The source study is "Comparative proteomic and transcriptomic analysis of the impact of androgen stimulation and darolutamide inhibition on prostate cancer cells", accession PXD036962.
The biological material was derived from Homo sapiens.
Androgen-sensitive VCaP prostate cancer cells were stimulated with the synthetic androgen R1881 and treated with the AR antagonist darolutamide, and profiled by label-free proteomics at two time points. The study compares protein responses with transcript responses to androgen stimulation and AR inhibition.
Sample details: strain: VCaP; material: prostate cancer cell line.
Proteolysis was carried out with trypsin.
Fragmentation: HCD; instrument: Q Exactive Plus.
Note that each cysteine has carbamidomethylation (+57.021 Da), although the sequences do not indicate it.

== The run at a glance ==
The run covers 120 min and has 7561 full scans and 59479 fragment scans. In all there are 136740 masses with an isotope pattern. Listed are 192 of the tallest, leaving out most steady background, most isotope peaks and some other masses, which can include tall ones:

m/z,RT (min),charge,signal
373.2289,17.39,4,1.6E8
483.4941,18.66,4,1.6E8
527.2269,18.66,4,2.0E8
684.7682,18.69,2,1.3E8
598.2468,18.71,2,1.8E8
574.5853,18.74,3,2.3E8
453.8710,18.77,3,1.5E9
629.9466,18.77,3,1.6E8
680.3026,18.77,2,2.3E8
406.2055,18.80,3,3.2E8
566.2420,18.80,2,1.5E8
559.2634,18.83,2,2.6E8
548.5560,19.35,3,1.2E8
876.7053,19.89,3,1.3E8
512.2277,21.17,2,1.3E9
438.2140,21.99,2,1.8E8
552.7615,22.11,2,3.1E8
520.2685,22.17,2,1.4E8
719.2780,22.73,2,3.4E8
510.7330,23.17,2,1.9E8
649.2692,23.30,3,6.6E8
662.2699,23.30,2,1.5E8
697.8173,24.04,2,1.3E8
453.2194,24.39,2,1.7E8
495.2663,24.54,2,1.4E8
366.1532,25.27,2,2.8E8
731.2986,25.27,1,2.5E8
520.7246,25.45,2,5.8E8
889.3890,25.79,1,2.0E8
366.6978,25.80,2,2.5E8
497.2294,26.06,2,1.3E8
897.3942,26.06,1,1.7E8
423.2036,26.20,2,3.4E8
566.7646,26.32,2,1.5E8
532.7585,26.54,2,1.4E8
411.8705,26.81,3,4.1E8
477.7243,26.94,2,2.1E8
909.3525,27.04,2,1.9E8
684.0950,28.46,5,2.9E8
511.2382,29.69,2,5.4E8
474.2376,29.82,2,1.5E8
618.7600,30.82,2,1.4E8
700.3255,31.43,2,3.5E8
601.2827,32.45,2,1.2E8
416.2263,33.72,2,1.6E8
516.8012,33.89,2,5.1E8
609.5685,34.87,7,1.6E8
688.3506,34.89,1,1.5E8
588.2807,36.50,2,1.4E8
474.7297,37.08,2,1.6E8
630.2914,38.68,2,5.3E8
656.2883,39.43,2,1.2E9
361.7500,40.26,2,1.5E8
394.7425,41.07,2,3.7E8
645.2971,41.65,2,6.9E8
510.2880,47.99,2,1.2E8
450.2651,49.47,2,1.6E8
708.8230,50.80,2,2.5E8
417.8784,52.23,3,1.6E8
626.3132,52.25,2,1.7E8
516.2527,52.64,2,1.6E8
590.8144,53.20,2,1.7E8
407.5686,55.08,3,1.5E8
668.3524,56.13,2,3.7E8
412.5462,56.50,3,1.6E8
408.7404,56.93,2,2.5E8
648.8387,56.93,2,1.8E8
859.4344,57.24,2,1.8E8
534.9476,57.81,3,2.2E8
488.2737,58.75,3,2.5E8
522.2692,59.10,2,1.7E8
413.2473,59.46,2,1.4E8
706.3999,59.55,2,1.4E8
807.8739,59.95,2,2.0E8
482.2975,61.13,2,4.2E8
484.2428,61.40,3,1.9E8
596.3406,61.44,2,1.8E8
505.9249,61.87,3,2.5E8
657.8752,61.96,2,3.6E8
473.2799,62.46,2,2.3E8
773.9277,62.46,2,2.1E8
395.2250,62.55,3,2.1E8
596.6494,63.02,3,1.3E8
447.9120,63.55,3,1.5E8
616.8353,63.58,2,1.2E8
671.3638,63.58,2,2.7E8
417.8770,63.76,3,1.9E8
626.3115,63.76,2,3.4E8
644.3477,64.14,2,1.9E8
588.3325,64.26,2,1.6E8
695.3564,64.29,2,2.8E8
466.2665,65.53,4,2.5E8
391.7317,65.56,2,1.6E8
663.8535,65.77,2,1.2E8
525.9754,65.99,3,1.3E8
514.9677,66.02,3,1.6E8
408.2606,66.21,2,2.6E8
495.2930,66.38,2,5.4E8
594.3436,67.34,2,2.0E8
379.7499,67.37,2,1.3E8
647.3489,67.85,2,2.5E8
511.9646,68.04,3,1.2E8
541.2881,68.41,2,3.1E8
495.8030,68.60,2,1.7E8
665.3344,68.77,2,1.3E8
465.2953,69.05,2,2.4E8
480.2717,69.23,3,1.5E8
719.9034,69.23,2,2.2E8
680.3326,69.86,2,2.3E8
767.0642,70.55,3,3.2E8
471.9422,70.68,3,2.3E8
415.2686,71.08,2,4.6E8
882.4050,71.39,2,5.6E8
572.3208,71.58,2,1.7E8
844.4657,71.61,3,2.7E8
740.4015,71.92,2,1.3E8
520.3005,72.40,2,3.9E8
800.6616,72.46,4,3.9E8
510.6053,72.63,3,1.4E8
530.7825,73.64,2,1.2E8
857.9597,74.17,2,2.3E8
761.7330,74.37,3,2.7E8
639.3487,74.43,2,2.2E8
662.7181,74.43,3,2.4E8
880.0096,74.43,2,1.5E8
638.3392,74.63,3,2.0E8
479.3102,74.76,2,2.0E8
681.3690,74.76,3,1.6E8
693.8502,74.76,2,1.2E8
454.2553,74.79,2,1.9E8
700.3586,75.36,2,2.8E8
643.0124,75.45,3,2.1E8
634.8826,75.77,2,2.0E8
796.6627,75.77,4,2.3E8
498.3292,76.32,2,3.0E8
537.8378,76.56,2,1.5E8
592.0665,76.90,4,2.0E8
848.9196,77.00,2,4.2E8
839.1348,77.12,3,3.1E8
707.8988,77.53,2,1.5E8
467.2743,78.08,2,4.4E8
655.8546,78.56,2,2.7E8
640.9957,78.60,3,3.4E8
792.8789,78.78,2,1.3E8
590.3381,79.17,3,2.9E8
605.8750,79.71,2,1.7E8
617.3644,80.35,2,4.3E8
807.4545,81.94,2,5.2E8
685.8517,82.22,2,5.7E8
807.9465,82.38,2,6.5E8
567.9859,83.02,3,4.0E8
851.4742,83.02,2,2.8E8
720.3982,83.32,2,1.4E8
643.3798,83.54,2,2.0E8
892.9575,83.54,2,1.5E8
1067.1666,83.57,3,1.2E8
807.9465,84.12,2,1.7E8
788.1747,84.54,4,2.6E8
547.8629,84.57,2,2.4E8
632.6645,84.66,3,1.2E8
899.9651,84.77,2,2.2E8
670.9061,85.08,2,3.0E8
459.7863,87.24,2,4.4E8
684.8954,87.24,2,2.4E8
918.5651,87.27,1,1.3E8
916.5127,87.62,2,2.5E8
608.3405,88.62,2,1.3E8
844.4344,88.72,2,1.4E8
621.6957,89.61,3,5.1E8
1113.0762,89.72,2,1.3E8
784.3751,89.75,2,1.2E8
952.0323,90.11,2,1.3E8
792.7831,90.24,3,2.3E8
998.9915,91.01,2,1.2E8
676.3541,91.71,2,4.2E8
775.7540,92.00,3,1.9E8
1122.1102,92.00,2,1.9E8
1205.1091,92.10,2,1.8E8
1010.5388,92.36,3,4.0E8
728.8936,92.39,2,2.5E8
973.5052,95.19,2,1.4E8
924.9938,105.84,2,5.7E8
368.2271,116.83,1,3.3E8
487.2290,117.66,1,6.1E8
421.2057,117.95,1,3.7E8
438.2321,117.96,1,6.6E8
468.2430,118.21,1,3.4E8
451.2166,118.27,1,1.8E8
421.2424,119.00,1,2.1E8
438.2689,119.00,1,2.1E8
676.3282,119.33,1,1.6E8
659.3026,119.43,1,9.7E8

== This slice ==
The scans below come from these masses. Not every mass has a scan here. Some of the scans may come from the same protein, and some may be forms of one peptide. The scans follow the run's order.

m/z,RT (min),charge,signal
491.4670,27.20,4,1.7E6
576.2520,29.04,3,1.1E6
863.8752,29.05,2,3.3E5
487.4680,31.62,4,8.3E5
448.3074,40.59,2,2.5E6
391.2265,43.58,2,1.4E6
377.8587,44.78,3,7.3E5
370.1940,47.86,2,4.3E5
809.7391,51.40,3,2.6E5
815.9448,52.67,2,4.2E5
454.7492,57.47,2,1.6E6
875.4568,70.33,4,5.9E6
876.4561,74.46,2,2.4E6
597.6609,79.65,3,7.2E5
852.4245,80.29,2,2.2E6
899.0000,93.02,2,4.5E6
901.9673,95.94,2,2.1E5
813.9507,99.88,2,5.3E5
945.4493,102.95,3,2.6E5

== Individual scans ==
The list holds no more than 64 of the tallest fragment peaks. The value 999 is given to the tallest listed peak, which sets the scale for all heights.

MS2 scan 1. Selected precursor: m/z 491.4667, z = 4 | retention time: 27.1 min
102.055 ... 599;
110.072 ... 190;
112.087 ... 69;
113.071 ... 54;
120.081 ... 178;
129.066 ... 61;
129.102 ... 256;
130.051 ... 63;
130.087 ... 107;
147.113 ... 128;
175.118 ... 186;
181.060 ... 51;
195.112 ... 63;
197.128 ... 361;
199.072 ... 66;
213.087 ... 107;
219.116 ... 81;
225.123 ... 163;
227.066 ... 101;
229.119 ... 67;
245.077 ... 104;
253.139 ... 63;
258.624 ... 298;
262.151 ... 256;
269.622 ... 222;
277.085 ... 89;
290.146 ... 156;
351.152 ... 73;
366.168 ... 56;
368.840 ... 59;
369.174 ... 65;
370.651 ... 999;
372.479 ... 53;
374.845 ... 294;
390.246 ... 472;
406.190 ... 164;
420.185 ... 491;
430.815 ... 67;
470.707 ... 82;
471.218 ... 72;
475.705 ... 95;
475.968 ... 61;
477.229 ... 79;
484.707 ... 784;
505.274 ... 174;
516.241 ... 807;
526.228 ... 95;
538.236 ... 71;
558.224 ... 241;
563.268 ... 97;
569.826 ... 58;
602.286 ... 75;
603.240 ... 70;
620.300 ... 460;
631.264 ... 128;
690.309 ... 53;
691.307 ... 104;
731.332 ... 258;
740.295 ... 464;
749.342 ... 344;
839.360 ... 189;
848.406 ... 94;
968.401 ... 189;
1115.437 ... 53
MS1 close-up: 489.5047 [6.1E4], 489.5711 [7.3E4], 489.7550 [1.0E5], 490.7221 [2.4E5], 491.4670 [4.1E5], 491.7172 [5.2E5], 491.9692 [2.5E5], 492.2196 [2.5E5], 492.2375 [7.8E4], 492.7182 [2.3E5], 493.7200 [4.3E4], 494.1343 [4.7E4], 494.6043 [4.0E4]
Annotation:
102.055: Imm-E
110.072: Imm-H
112.087: Imm-R-NH3
129.102: y1-H2O
130.087: y1-NH3
147.113: y1
227.066: int(ED-H2O)
229.119: int(VE)
245.077: int(ED)
253.139: y4^2
269.622: b4^2
277.085: int(EM[Oxidation])
366.168: y6-H2O^2
370.651: b6^2
390.246: y3
420.185: b7^2
475.705: b8-H2O^2
484.707: b8^2
505.274: y4
538.236: b4
558.224: b9^2
602.286: y5-H2O
620.300: y5
731.332: y6-H2O
740.295: b6
749.342: y6
839.360: b7
848.406: y7
968.401: b8
1115.437: b9
Best candidate: HREDSDVEM[Oxidation]VEDDSRK
Probability correct: 0.99
From: DNA mismatch repair protein Mlh1 (MLH1, P40692)

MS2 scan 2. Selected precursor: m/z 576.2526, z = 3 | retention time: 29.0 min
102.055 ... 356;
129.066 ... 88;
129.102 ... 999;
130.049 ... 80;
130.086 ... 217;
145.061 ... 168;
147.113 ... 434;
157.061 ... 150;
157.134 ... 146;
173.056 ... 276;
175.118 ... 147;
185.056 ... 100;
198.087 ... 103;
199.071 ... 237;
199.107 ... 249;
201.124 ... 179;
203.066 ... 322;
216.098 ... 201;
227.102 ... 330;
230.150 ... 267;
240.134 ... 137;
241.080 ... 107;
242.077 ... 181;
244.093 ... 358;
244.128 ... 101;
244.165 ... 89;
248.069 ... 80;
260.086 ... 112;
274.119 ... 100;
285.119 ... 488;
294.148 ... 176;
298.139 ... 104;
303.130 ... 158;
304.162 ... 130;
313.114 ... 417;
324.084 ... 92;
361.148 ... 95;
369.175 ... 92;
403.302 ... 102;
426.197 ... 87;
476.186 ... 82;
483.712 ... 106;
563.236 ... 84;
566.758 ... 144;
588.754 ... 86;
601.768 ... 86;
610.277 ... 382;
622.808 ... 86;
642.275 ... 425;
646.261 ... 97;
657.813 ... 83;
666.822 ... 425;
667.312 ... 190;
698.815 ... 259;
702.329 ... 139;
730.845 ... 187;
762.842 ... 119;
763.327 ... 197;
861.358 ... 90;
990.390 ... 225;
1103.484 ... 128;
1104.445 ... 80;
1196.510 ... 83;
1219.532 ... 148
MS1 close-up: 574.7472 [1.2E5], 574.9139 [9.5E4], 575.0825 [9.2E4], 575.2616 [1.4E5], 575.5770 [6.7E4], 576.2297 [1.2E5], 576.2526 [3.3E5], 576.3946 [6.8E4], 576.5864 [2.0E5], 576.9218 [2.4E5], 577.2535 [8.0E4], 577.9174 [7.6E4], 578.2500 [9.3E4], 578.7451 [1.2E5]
Annotation:
102.055: Imm-E
129.102: y1-H2O
130.086: y1-NH3
147.113: y1
185.056: b2-H2O
203.066: b2
230.150: y2-CH4SO
242.077: b3-H2O
244.093: int(N[Deamidated]GA)
260.086: b3
294.148: y2
313.114: b4-H2O
426.197: b5-H2O
483.712: y7^2
610.277: y10-CH4SO^2
642.275: y10^2
666.822: y11-CH4SO^2
698.815: y11^2
730.845: y13-CH4SO^2
762.842: y13^2
1196.510: y9
Best candidate: SN[Deamidated]GALSTEEREEEM[Oxidation]K
Probability correct: 0.98
From: ELKS/Rab6-interacting/CAST family member 1 (ERC1, Q8IUD2)

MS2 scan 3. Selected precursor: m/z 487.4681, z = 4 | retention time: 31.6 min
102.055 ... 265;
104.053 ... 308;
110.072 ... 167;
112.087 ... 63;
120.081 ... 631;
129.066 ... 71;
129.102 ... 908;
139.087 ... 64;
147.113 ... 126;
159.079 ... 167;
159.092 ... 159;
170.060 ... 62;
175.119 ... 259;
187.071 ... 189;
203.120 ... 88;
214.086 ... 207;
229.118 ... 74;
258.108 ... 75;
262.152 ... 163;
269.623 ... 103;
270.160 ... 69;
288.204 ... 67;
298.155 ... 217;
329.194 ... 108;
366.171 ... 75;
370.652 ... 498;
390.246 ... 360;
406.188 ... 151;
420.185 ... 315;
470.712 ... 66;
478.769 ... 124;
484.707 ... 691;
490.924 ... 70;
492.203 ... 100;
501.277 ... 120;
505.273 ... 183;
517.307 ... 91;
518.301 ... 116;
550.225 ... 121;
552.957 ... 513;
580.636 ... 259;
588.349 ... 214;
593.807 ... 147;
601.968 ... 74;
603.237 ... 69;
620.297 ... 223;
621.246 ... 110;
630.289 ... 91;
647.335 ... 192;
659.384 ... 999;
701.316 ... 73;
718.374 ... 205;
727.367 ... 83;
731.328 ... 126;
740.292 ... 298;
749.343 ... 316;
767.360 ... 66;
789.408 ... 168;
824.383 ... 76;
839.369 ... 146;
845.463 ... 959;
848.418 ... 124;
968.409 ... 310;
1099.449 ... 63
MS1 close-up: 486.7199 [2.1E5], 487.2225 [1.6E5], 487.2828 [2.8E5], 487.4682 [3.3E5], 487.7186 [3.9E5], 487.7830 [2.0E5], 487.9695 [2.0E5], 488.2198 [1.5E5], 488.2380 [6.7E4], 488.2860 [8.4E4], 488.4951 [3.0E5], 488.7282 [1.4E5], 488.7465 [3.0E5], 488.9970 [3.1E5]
Against scan 1, the neutral mass is about 15.99 Da lighter. The peaks in common include that scan's b8, b8^2, y1, y3, y4, y5, y6 and y7. Shifted by that mass, divided by the ion's charge: that scan's b9 to 1099.449, b9^2 to 550.225.
Annotation:
102.055: Imm-E
104.053: Imm-M
110.072: Imm-H
112.087: Imm-R-NH3
129.102: y1-H2O
147.113: y1
269.623: b4^2
366.171: y6-H2O^2
370.652: b6^2
390.246: y3
406.188: b3-NH3
420.185: b7^2
484.707: b8^2
505.273: y4
550.225: b9^2
620.297: y5
731.328: y6-H2O
740.292: b6
749.343: y6
839.369: b7
848.418: y7
968.409: b8
1099.449: b9
Best candidate: HREDSDVEMVEDDSRK
Probability correct: 0.99
From: DNA mismatch repair protein Mlh1 (MLH1, P40692)

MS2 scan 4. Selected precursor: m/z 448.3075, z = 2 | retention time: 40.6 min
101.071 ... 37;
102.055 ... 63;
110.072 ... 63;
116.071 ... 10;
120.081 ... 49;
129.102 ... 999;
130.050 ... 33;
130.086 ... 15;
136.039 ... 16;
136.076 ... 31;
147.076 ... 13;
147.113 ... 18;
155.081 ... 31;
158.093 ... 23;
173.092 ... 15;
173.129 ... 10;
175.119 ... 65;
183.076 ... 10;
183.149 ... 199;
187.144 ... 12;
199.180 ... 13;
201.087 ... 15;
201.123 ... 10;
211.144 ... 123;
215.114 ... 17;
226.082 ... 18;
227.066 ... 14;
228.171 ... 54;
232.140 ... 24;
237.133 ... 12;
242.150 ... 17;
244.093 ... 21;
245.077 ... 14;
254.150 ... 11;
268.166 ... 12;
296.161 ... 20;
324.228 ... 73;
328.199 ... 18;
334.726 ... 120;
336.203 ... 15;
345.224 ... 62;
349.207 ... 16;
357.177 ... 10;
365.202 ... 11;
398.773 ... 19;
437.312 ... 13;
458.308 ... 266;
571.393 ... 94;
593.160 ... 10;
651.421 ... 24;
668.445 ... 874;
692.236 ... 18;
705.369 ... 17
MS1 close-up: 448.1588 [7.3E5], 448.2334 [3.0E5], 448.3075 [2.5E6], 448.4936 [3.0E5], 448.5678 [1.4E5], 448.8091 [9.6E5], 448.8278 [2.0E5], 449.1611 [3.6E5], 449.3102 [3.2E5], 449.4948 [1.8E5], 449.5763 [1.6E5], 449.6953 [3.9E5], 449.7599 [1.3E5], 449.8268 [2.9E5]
Annotation:
158.093: y1-NH3
175.119: y1
211.144: b2-NH3
228.171: b2
324.228: int(PII)
328.199: y3-NH3
334.726: y6^2
345.224: y3
458.308: y4
571.393: y5
651.421: y6-NH3
668.445: y6
Best candidate: KVPIIAVR
Probability correct: 0.75

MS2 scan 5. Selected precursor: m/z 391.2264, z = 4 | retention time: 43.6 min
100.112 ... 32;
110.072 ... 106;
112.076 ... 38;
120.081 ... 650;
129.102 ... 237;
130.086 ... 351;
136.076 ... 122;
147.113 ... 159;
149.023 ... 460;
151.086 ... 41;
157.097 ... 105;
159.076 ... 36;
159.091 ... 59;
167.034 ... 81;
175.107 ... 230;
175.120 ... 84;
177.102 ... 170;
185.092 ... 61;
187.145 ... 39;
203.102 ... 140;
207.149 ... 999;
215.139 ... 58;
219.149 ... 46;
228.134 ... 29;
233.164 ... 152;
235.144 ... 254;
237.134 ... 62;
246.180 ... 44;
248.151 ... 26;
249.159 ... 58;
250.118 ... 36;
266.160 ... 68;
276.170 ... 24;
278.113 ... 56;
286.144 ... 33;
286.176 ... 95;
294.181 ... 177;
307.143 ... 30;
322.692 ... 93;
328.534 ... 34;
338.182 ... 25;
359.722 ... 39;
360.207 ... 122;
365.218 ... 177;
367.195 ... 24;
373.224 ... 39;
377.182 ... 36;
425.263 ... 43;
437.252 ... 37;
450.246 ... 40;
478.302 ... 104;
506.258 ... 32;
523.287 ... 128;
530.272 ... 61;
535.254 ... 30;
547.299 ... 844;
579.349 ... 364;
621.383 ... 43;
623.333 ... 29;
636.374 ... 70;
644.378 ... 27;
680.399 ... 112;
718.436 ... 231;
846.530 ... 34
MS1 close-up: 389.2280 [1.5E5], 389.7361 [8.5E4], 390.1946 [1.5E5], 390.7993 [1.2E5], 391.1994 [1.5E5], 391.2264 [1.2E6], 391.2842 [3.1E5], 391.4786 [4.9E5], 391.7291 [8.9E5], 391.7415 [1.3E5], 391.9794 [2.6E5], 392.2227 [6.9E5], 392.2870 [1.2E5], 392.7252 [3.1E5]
Annotation: none made
Best candidate: no peptide assigned

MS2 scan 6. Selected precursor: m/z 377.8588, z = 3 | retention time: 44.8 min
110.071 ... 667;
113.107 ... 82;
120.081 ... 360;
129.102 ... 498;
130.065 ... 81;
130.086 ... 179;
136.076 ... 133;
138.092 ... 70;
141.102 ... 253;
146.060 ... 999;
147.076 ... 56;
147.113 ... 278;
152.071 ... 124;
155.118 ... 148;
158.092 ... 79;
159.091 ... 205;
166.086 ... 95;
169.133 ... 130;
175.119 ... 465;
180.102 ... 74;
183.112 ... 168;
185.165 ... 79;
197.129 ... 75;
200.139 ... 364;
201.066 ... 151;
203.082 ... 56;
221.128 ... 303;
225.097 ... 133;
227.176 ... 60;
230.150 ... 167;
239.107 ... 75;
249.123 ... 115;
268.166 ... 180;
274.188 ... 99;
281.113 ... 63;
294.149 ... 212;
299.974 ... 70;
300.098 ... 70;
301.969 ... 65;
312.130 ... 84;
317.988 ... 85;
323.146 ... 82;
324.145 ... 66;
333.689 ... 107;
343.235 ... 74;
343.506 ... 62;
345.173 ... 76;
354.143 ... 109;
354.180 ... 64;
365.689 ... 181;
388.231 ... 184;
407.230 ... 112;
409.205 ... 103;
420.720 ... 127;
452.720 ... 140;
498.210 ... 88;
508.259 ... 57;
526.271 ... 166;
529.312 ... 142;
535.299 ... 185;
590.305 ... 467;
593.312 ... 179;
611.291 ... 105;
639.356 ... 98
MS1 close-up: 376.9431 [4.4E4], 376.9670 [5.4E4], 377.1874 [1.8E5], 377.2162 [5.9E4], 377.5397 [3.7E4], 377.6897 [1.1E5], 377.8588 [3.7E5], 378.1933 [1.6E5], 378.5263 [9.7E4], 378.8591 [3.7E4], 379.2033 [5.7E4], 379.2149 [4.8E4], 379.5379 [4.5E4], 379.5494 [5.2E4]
Annotation:
110.071: Imm-H
129.102: y1-H2O
130.086: y1-NH3
147.113: y1
159.091: Imm-W
200.139: a2
230.150: y2-CH4SO
294.149: y2
312.130: int(SSH)
333.689: y5-CH4SO^2
343.235: y3-CH4SO
365.689: y5^2
407.230: y3
409.205: y6^2
420.720: y7-CH4SO^2
452.720: y7^2
498.210: int(SSHW)
529.312: y4-CH4SO
593.312: y4
Best candidate: NLSSHWLM[Oxidation]K
Probability correct: 0.99
From: Thymocyte nuclear protein 1 (THYN1, Q9P016)

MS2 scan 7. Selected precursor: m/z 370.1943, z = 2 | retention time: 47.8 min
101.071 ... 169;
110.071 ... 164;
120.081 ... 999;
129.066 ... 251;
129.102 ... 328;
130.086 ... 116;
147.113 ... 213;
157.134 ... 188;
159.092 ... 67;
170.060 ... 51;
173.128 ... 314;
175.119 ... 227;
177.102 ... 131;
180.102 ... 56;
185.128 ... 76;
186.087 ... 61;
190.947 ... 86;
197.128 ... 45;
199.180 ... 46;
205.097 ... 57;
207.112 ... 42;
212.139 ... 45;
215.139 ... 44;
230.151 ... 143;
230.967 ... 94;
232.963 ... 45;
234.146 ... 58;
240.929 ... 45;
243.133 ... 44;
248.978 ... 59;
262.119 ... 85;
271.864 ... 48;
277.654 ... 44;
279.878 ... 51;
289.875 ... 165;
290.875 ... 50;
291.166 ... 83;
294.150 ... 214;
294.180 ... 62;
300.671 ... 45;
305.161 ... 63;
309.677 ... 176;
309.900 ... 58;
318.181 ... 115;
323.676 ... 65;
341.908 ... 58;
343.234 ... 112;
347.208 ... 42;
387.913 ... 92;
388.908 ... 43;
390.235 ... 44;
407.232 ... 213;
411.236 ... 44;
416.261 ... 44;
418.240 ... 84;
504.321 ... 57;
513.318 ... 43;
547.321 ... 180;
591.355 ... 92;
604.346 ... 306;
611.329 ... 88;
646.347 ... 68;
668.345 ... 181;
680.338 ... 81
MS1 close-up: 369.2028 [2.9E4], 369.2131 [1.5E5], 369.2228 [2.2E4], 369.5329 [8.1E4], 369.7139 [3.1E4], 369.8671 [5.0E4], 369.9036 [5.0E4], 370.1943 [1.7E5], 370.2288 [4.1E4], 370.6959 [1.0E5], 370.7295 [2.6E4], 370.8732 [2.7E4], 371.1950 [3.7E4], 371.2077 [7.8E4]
Annotation:
101.071: a2
120.081: Imm-F
129.066: b2
129.102: y1-H2O
130.086: y1-NH3
147.113: y1
186.087: b3
230.151: y2-CH4SO
262.119: int(GGF)
277.654: y4^2
294.150: y2
318.181: int(GFL)
343.234: y3-CH4SO
407.232: y3
547.321: y5-CH4SO
604.346: y6-CH4SO
611.329: y5
668.345: y6
Best candidate: AGGFLM[Oxidation]K
Probability correct: 0.98
From: Phosphoglycerate kinase 1 (PGK1, P00558)

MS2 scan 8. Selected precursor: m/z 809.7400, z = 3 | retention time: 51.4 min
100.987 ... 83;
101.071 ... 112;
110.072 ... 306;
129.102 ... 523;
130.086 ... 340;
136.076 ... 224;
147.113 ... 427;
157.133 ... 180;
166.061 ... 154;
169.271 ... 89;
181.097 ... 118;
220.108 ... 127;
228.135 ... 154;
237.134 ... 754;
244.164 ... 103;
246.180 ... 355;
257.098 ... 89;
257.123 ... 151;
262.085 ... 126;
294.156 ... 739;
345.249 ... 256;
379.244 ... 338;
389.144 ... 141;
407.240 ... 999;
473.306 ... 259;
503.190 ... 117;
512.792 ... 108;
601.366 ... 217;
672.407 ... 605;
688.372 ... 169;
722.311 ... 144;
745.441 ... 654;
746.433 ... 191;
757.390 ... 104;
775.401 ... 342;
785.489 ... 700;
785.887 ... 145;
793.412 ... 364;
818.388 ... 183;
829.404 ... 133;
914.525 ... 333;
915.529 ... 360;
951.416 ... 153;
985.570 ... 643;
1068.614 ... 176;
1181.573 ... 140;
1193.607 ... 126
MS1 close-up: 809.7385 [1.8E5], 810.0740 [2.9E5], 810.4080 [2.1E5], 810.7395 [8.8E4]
Annotation:
101.071: Imm-Q
110.072: Imm-H
129.102: y1-H2O
130.086: y1-NH3
147.113: y1
228.135: int(QV)
237.134: b2
246.180: y2
257.123: int(QQ)
262.085: int(M[Oxidation]N)
294.156: b3
345.249: y3
379.244: a4
407.240: b4
473.306: y4
503.190: int(PSGM[Oxidation]N)
601.366: y5
672.407: y6
688.372: b7-H2O
775.401: b8-H2O
785.489: y7
793.412: b8
914.525: y8
915.529: y8 13C
985.570: y9
1181.573: b12
Best candidate: VHGLPTTSPSGM[Oxidation]NM[Oxidation]AELAQQVVK
Probability correct: 0.99
From: Transcription factor EB (TFEB, P19484)

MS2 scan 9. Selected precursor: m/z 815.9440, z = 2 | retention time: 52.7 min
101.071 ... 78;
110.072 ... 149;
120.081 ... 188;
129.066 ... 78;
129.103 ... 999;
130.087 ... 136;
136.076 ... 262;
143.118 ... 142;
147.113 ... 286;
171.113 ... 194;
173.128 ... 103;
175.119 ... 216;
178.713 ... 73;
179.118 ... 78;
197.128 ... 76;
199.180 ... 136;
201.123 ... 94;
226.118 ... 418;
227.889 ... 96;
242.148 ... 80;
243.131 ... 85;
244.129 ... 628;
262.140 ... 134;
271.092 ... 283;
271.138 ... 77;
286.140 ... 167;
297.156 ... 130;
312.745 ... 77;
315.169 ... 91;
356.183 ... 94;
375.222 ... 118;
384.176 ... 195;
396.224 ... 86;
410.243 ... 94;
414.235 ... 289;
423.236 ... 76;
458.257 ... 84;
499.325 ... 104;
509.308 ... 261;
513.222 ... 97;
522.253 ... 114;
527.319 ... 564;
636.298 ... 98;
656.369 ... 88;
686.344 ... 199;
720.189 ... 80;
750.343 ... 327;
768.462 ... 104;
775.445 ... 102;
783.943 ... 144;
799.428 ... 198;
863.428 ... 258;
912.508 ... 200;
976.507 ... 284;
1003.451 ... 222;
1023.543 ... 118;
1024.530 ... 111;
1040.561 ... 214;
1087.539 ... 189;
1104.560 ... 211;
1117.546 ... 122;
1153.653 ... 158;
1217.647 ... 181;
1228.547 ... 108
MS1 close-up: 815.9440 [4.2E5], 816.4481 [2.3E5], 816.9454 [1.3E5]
Annotation:
101.071: Imm-Q
129.103: y1-H2O
130.087: y1-NH3
143.118: a2
147.113: y1
171.113: b2
242.148: int(IQ)
244.129: y2-H2O
262.140: y2
286.140: b3
375.222: y3
396.224: b4-H2O
414.235: b4
458.257: y4-CH4SO
499.325: a5
509.308: b5-H2O
522.253: y4
527.319: b5
636.298: y5
686.344: y6-CH4SO
750.343: y6
768.462: b7
783.943: precursor-CH4SO^2
799.428: y7-CH4SO
863.428: y7
912.508: y8-CH4SO
976.507: y8
1087.539: y9-NH3
1104.560: y9
1153.653: y10-CH4SO
1217.647: y10
Best candidate: VADKIQLINNM[Oxidation]LDK
Probability correct: 0.99
From: Phosphoglycerate kinase 1 (PGK1, P00558)

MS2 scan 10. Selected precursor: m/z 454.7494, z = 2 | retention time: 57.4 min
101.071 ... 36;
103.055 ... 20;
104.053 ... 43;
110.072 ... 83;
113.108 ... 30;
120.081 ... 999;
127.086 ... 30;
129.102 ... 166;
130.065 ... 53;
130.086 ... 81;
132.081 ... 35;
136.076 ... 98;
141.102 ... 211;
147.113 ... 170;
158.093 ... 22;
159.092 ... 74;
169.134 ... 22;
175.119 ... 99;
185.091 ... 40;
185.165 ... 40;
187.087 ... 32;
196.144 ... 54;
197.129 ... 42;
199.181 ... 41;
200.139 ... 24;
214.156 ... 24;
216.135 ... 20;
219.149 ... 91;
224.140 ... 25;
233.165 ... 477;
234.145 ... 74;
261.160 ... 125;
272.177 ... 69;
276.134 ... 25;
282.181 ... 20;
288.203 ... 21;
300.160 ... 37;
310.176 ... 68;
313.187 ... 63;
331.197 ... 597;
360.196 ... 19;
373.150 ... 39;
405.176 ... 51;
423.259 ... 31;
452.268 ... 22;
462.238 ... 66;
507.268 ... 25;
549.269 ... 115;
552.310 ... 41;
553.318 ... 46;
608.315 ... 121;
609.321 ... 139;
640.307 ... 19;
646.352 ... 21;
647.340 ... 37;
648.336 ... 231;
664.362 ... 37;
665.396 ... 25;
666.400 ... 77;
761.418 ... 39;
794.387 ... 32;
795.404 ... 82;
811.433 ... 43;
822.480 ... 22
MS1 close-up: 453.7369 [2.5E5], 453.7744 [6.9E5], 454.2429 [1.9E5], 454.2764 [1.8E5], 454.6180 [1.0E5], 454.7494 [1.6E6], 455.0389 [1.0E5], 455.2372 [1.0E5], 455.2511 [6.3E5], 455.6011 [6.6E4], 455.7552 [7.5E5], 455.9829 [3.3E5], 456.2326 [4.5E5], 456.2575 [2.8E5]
Annotation:
104.053: Imm-M
120.081: Imm-F
129.102: y1-H2O
130.086: y1-NH3
147.113: y1
185.091: int(PS)
216.135: y2-H2O
233.165: a2
234.145: y2
261.160: b2
313.187: y3-H2O
331.197: y3
462.238: y4
549.269: y5
648.336: y6
761.418: y7
Best candidate: FLVSMPSK
Probability correct: 0.99
From: Probable RNA-binding protein EIF1AD (EIF1AD, Q8N9N8)

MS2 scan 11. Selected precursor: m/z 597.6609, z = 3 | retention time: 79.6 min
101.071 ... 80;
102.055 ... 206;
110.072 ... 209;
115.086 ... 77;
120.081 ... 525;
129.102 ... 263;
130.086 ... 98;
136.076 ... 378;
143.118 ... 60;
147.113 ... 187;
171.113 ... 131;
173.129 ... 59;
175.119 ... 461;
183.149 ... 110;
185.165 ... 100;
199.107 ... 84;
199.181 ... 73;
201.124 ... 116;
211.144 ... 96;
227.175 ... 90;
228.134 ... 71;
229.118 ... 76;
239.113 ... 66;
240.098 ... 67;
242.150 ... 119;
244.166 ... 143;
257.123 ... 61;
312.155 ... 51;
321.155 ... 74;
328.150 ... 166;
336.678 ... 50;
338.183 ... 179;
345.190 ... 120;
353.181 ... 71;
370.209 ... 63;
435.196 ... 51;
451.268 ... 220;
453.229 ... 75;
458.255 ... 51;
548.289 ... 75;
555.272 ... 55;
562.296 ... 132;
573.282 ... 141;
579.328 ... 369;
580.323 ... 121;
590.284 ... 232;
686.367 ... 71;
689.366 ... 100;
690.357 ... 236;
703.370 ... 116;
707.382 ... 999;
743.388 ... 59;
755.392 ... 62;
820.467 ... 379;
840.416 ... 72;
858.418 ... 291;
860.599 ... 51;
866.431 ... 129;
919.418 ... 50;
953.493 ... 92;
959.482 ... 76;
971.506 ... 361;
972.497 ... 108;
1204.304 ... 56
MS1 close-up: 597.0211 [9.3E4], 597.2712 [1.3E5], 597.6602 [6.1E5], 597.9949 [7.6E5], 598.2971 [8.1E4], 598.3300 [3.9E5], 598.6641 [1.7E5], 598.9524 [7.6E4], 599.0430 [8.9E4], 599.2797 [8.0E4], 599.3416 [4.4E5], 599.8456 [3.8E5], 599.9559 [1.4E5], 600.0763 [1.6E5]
Annotation:
101.071: Imm-Q
102.055: Imm-E
136.076: Imm-Y
143.118: int(GL-CO)
171.113: int(GL)
173.129: int(TV-CO)
175.119: y1
199.181: int(LI-CO)
201.124: int(TV)
227.175: int(LI)
229.118: int(VE)
242.150: int(IQ)
257.123: int(QQ)
321.155: y2-NH3
338.183: y2
370.209: int(IQQ)
451.268: y3
458.255: b4
555.272: b5-H2O
562.296: y4-NH3
573.282: b5
579.328: y4
686.367: b6
690.357: y5-NH3
707.382: y5
820.467: y6
840.416: b8-H2O
858.418: b8
953.493: b9-H2O
971.506: b9
Best candidate: KTVEDLDGLIQQIYR
Probability correct: 0.99
From: A-kinase anchor protein 8-like (AKAP8L, Q9ULX6)

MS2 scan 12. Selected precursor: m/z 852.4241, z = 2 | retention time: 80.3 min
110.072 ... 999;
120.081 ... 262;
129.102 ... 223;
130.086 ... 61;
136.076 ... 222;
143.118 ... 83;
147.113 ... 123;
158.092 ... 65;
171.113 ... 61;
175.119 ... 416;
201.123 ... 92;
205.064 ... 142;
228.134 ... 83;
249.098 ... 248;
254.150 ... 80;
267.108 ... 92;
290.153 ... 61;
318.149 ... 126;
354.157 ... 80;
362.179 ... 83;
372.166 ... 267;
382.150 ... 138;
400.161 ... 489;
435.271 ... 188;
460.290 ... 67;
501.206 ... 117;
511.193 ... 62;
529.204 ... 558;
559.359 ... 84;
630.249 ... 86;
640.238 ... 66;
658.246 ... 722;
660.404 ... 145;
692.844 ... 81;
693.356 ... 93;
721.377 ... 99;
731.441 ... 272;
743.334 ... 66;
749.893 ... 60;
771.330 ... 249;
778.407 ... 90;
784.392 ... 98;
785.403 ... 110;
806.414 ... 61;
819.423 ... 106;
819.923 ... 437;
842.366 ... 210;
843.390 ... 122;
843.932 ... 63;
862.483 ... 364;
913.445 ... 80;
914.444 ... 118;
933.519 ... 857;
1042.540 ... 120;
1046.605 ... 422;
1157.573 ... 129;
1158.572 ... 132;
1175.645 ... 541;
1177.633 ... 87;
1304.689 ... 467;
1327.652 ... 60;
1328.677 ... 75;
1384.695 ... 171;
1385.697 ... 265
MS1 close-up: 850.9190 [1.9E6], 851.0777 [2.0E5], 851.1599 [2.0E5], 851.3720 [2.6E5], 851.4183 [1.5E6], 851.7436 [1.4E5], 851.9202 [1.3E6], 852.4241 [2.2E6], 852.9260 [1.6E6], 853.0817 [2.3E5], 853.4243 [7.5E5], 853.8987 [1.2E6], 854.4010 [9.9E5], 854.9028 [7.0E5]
Annotation:
110.072: Imm-H
120.081: Imm-F
158.092: y1-NH3
175.119: y1
201.123: int(TV)
249.098: int(HE-H2O)
267.108: int(HE)
372.166: a3
382.150: b3-H2O
400.161: b3
460.290: y4
501.206: a4
511.193: b4-H2O
529.204: b4
559.359: y5
630.249: a5
640.238: b5-H2O
658.246: b5
660.404: y6
721.377: y13^2
731.441: y7
743.334: a6
771.330: b6
842.366: b7
862.483: y8
933.519: y9
1046.605: y10
1175.645: y11
1304.689: y12
Best candidate: [Formyl]-FSHEEIAMATVTALR
Probability correct: 0.85
From: Fructose-bisphosphate aldolase A (ALDOA, P04075)

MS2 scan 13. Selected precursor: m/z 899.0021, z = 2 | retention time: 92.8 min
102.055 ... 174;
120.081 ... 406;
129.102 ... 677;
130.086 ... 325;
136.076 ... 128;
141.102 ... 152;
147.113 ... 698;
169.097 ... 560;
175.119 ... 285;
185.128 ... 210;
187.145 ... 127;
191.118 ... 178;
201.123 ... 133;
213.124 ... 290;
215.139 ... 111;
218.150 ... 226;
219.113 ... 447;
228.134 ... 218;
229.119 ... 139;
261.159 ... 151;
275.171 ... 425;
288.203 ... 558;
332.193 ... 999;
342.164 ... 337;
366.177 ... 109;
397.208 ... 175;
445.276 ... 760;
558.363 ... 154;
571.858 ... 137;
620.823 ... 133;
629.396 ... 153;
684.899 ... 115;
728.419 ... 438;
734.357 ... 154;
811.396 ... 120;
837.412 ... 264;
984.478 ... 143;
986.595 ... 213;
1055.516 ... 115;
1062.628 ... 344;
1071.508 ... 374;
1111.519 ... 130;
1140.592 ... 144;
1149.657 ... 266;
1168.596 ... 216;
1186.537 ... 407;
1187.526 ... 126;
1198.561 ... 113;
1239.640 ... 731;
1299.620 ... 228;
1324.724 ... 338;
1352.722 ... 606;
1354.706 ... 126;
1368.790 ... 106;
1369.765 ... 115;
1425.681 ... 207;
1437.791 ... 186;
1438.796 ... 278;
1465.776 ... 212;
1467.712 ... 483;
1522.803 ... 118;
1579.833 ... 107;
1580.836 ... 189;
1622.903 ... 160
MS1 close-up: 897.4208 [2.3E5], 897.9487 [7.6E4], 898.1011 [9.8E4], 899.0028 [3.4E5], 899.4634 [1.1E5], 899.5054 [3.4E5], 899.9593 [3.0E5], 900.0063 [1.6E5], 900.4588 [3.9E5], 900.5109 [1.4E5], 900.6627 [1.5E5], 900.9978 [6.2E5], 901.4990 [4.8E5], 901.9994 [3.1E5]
Annotation:
102.055: Imm-E
120.081: Imm-F
129.102: y1-H2O
130.086: y1-NH3
147.113: y1
185.128: a2
201.123: y2-NH3
213.124: b2
218.150: y2
228.134: int(LGG)
261.159: int(FL)
275.171: y3
332.193: y4
342.164: b3
445.276: y5
558.363: y6
571.858: y11^2
629.396: y7
684.899: y13^2
728.419: y14^2
811.396: b7
986.595: y10
1055.516: b9
1168.596: b10
1239.640: b11
1324.724: a12
1352.722: b12
1368.790: y13
1438.796: y14-NH3
1522.803: b14
1579.833: b15
1580.836: b15 13C
Best candidate: [Formyl]-ALESPERPFLAILGGAK
Probability correct: 0.85
From: Phosphoglycerate kinase 1 (PGK1, P00558)

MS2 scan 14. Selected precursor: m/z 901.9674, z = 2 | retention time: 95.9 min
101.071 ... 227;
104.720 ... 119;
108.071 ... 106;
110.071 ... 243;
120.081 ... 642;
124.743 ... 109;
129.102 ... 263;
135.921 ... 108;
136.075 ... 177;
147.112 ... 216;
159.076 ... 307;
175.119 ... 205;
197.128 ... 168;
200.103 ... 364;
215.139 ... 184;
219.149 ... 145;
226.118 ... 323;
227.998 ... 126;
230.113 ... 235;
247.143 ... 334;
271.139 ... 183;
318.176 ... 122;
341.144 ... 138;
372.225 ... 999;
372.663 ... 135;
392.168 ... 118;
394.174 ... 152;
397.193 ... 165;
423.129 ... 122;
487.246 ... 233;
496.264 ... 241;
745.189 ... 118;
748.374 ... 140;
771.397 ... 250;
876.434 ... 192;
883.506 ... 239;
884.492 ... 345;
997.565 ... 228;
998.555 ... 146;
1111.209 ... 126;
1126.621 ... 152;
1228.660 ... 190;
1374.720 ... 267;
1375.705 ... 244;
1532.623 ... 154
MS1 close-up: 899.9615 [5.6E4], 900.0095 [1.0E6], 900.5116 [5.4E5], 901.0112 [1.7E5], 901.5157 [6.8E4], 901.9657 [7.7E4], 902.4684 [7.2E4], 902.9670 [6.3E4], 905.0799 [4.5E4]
Annotation:
101.071: Imm-Q
120.081: Imm-F
129.102: y1-H2O
147.112: y1
159.076: b2
200.103: int(AQ)
226.118: int(PQ)
230.113: b3
271.139: int(AAQ)
341.144: b4-NH3
372.225: y3
487.246: y4
771.397: y7
884.492: y8
997.565: y9
1126.621: y10
1374.720: y12
Best candidate: SAAQAFTELLNGLDPQK
Probability correct: 0.99
From: E3 ubiquitin-protein ligase TTC3 (TTC3, P53804)

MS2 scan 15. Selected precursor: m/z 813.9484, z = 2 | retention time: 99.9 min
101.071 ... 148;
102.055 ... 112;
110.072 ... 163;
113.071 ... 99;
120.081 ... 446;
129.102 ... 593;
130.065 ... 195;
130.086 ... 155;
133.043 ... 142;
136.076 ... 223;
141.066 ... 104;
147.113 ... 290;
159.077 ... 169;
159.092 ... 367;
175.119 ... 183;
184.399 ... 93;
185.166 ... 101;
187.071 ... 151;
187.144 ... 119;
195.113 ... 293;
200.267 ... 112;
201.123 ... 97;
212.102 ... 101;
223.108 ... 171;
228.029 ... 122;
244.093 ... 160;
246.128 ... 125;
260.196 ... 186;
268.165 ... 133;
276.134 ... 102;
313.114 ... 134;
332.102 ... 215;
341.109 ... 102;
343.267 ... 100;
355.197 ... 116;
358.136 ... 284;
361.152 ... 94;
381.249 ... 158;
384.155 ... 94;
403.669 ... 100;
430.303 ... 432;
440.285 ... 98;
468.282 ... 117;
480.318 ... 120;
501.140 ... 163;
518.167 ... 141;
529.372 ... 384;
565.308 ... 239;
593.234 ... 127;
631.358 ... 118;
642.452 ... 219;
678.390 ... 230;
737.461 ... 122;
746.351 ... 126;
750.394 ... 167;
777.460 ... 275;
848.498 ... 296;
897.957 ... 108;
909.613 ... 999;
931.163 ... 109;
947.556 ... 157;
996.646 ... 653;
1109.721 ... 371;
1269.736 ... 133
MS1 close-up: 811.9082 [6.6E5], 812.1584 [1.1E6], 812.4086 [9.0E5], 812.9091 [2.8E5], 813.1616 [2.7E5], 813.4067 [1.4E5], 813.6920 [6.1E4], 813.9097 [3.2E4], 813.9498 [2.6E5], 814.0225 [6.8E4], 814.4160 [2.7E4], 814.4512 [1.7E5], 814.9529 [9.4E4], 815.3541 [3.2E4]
Annotation:
129.102: y1-H2O
130.086: y1-NH3
133.043: Imm-C(cam)
147.113: y1
159.077: a2
187.071: b2
244.093: b3
260.196: y2
268.165: int(PAV)
332.102: int(GNC)
341.109: b4-NH3
355.197: int(SPAV)
358.136: b4
361.152: int(CLS)
381.249: int(PAVI)
430.303: y4
480.318: int(PAVIV)
501.140: b5-NH3
518.167: b5
529.372: y5
642.452: y6
909.613: y9
996.646: y10
1109.721: y11
Best candidate: N[Deamidated]AGNCLSPAVIVGLLK
Probability correct: 0.95
From: D-3-phosphoglycerate dehydrogenase (PHGDH, O43175)

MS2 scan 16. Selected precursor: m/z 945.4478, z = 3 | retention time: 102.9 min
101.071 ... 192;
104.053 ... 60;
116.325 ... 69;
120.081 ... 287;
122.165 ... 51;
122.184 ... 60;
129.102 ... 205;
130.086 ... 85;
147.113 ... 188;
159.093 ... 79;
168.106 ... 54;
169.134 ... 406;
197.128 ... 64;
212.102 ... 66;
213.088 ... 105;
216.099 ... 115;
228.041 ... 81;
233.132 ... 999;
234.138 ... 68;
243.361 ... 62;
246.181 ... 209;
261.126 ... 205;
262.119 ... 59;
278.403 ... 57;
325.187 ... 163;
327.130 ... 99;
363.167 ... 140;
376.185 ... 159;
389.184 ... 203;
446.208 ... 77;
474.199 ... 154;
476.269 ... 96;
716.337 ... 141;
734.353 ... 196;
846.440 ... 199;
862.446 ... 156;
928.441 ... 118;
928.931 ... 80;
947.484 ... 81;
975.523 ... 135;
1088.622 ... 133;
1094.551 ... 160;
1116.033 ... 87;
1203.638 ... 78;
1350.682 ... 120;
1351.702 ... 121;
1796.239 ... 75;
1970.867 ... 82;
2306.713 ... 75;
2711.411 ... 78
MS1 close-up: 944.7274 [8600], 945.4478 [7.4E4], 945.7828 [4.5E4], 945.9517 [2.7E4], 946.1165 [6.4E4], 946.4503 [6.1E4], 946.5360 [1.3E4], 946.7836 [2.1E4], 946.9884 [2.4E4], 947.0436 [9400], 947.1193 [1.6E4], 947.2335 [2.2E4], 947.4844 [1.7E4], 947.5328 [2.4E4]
Annotation:
101.071: Imm-Q
104.053: Imm-M
120.081: Imm-F
129.102: y1-H2O
130.086: y1-NH3
147.113: y1
197.128: b2-CH4SO
216.099: int(TN)
233.132: a2
246.181: y2
261.126: b2
262.119: int(NF)
325.187: b3-CH4SO
363.167: int(TNF)
376.185: int(FID)
389.184: b3
476.269: y4
716.337: y6-H2O
734.353: y6
862.446: y7
928.441: y15^2
975.523: y8
1088.622: y9
1116.033: y18^2
1203.638: y10
Best candidate: M[Oxidation]IQTNFIDMENMFDLLKEETEVK
Probability correct: 0.99
From: ATP-binding cassette sub-family B member 6 (ABCB6, Q9NP58)

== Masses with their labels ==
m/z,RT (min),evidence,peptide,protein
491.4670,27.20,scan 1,HREDSDVEM[Oxidation]VEDDSRK,MLH1
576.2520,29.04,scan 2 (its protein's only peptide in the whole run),SN[Deamidated]GALSTEEREEEM[Oxidation]K,ERC1 (rests on one peptide)
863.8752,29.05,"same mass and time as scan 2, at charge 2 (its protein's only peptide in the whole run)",SN[Deamidated]GALSTEEREEEM[Oxidation]K,ERC1 (rests on one peptide)
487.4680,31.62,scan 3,HREDSDVEMVEDDSRK,MLH1
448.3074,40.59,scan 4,KVPIIAVR (uncertain),-
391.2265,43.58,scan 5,unknown,-
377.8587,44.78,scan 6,NLSSHWLM[Oxidation]K,THYN1
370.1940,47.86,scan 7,AGGFLM[Oxidation]K,PGK1
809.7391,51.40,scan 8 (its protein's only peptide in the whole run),VHGLPTTSPSGM[Oxidation]NM[Oxidation]AELAQQVVK,TFEB (rests on one peptide)
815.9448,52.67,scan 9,VADKIQLINNM[Oxidation]LDK,PGK1
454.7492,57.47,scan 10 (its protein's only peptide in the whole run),FLVSMPSK,EIF1AD (rests on one peptide)
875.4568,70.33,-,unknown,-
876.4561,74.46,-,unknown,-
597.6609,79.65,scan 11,KTVEDLDGLIQQIYR,AKAP8L
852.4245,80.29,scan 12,[Formyl]-FSHEEIAMATVTALR,ALDOA
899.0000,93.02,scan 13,[Formyl]-ALESPERPFLAILGGAK,PGK1
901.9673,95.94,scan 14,SAAQAFTELLNGLDPQK,TTC3
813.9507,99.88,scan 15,N[Deamidated]AGNCLSPAVIVGLLK,PHGDH
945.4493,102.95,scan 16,M[Oxidation]IQTNFIDMENMFDLLKEETEVK,ABCB6

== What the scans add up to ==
- Scans 7, 9 and 13: 3 peptides of Phosphoglycerate kinase 1 (PGK1, P00558). These scans cover residues 185-191 and 200-230 of its 417 residues.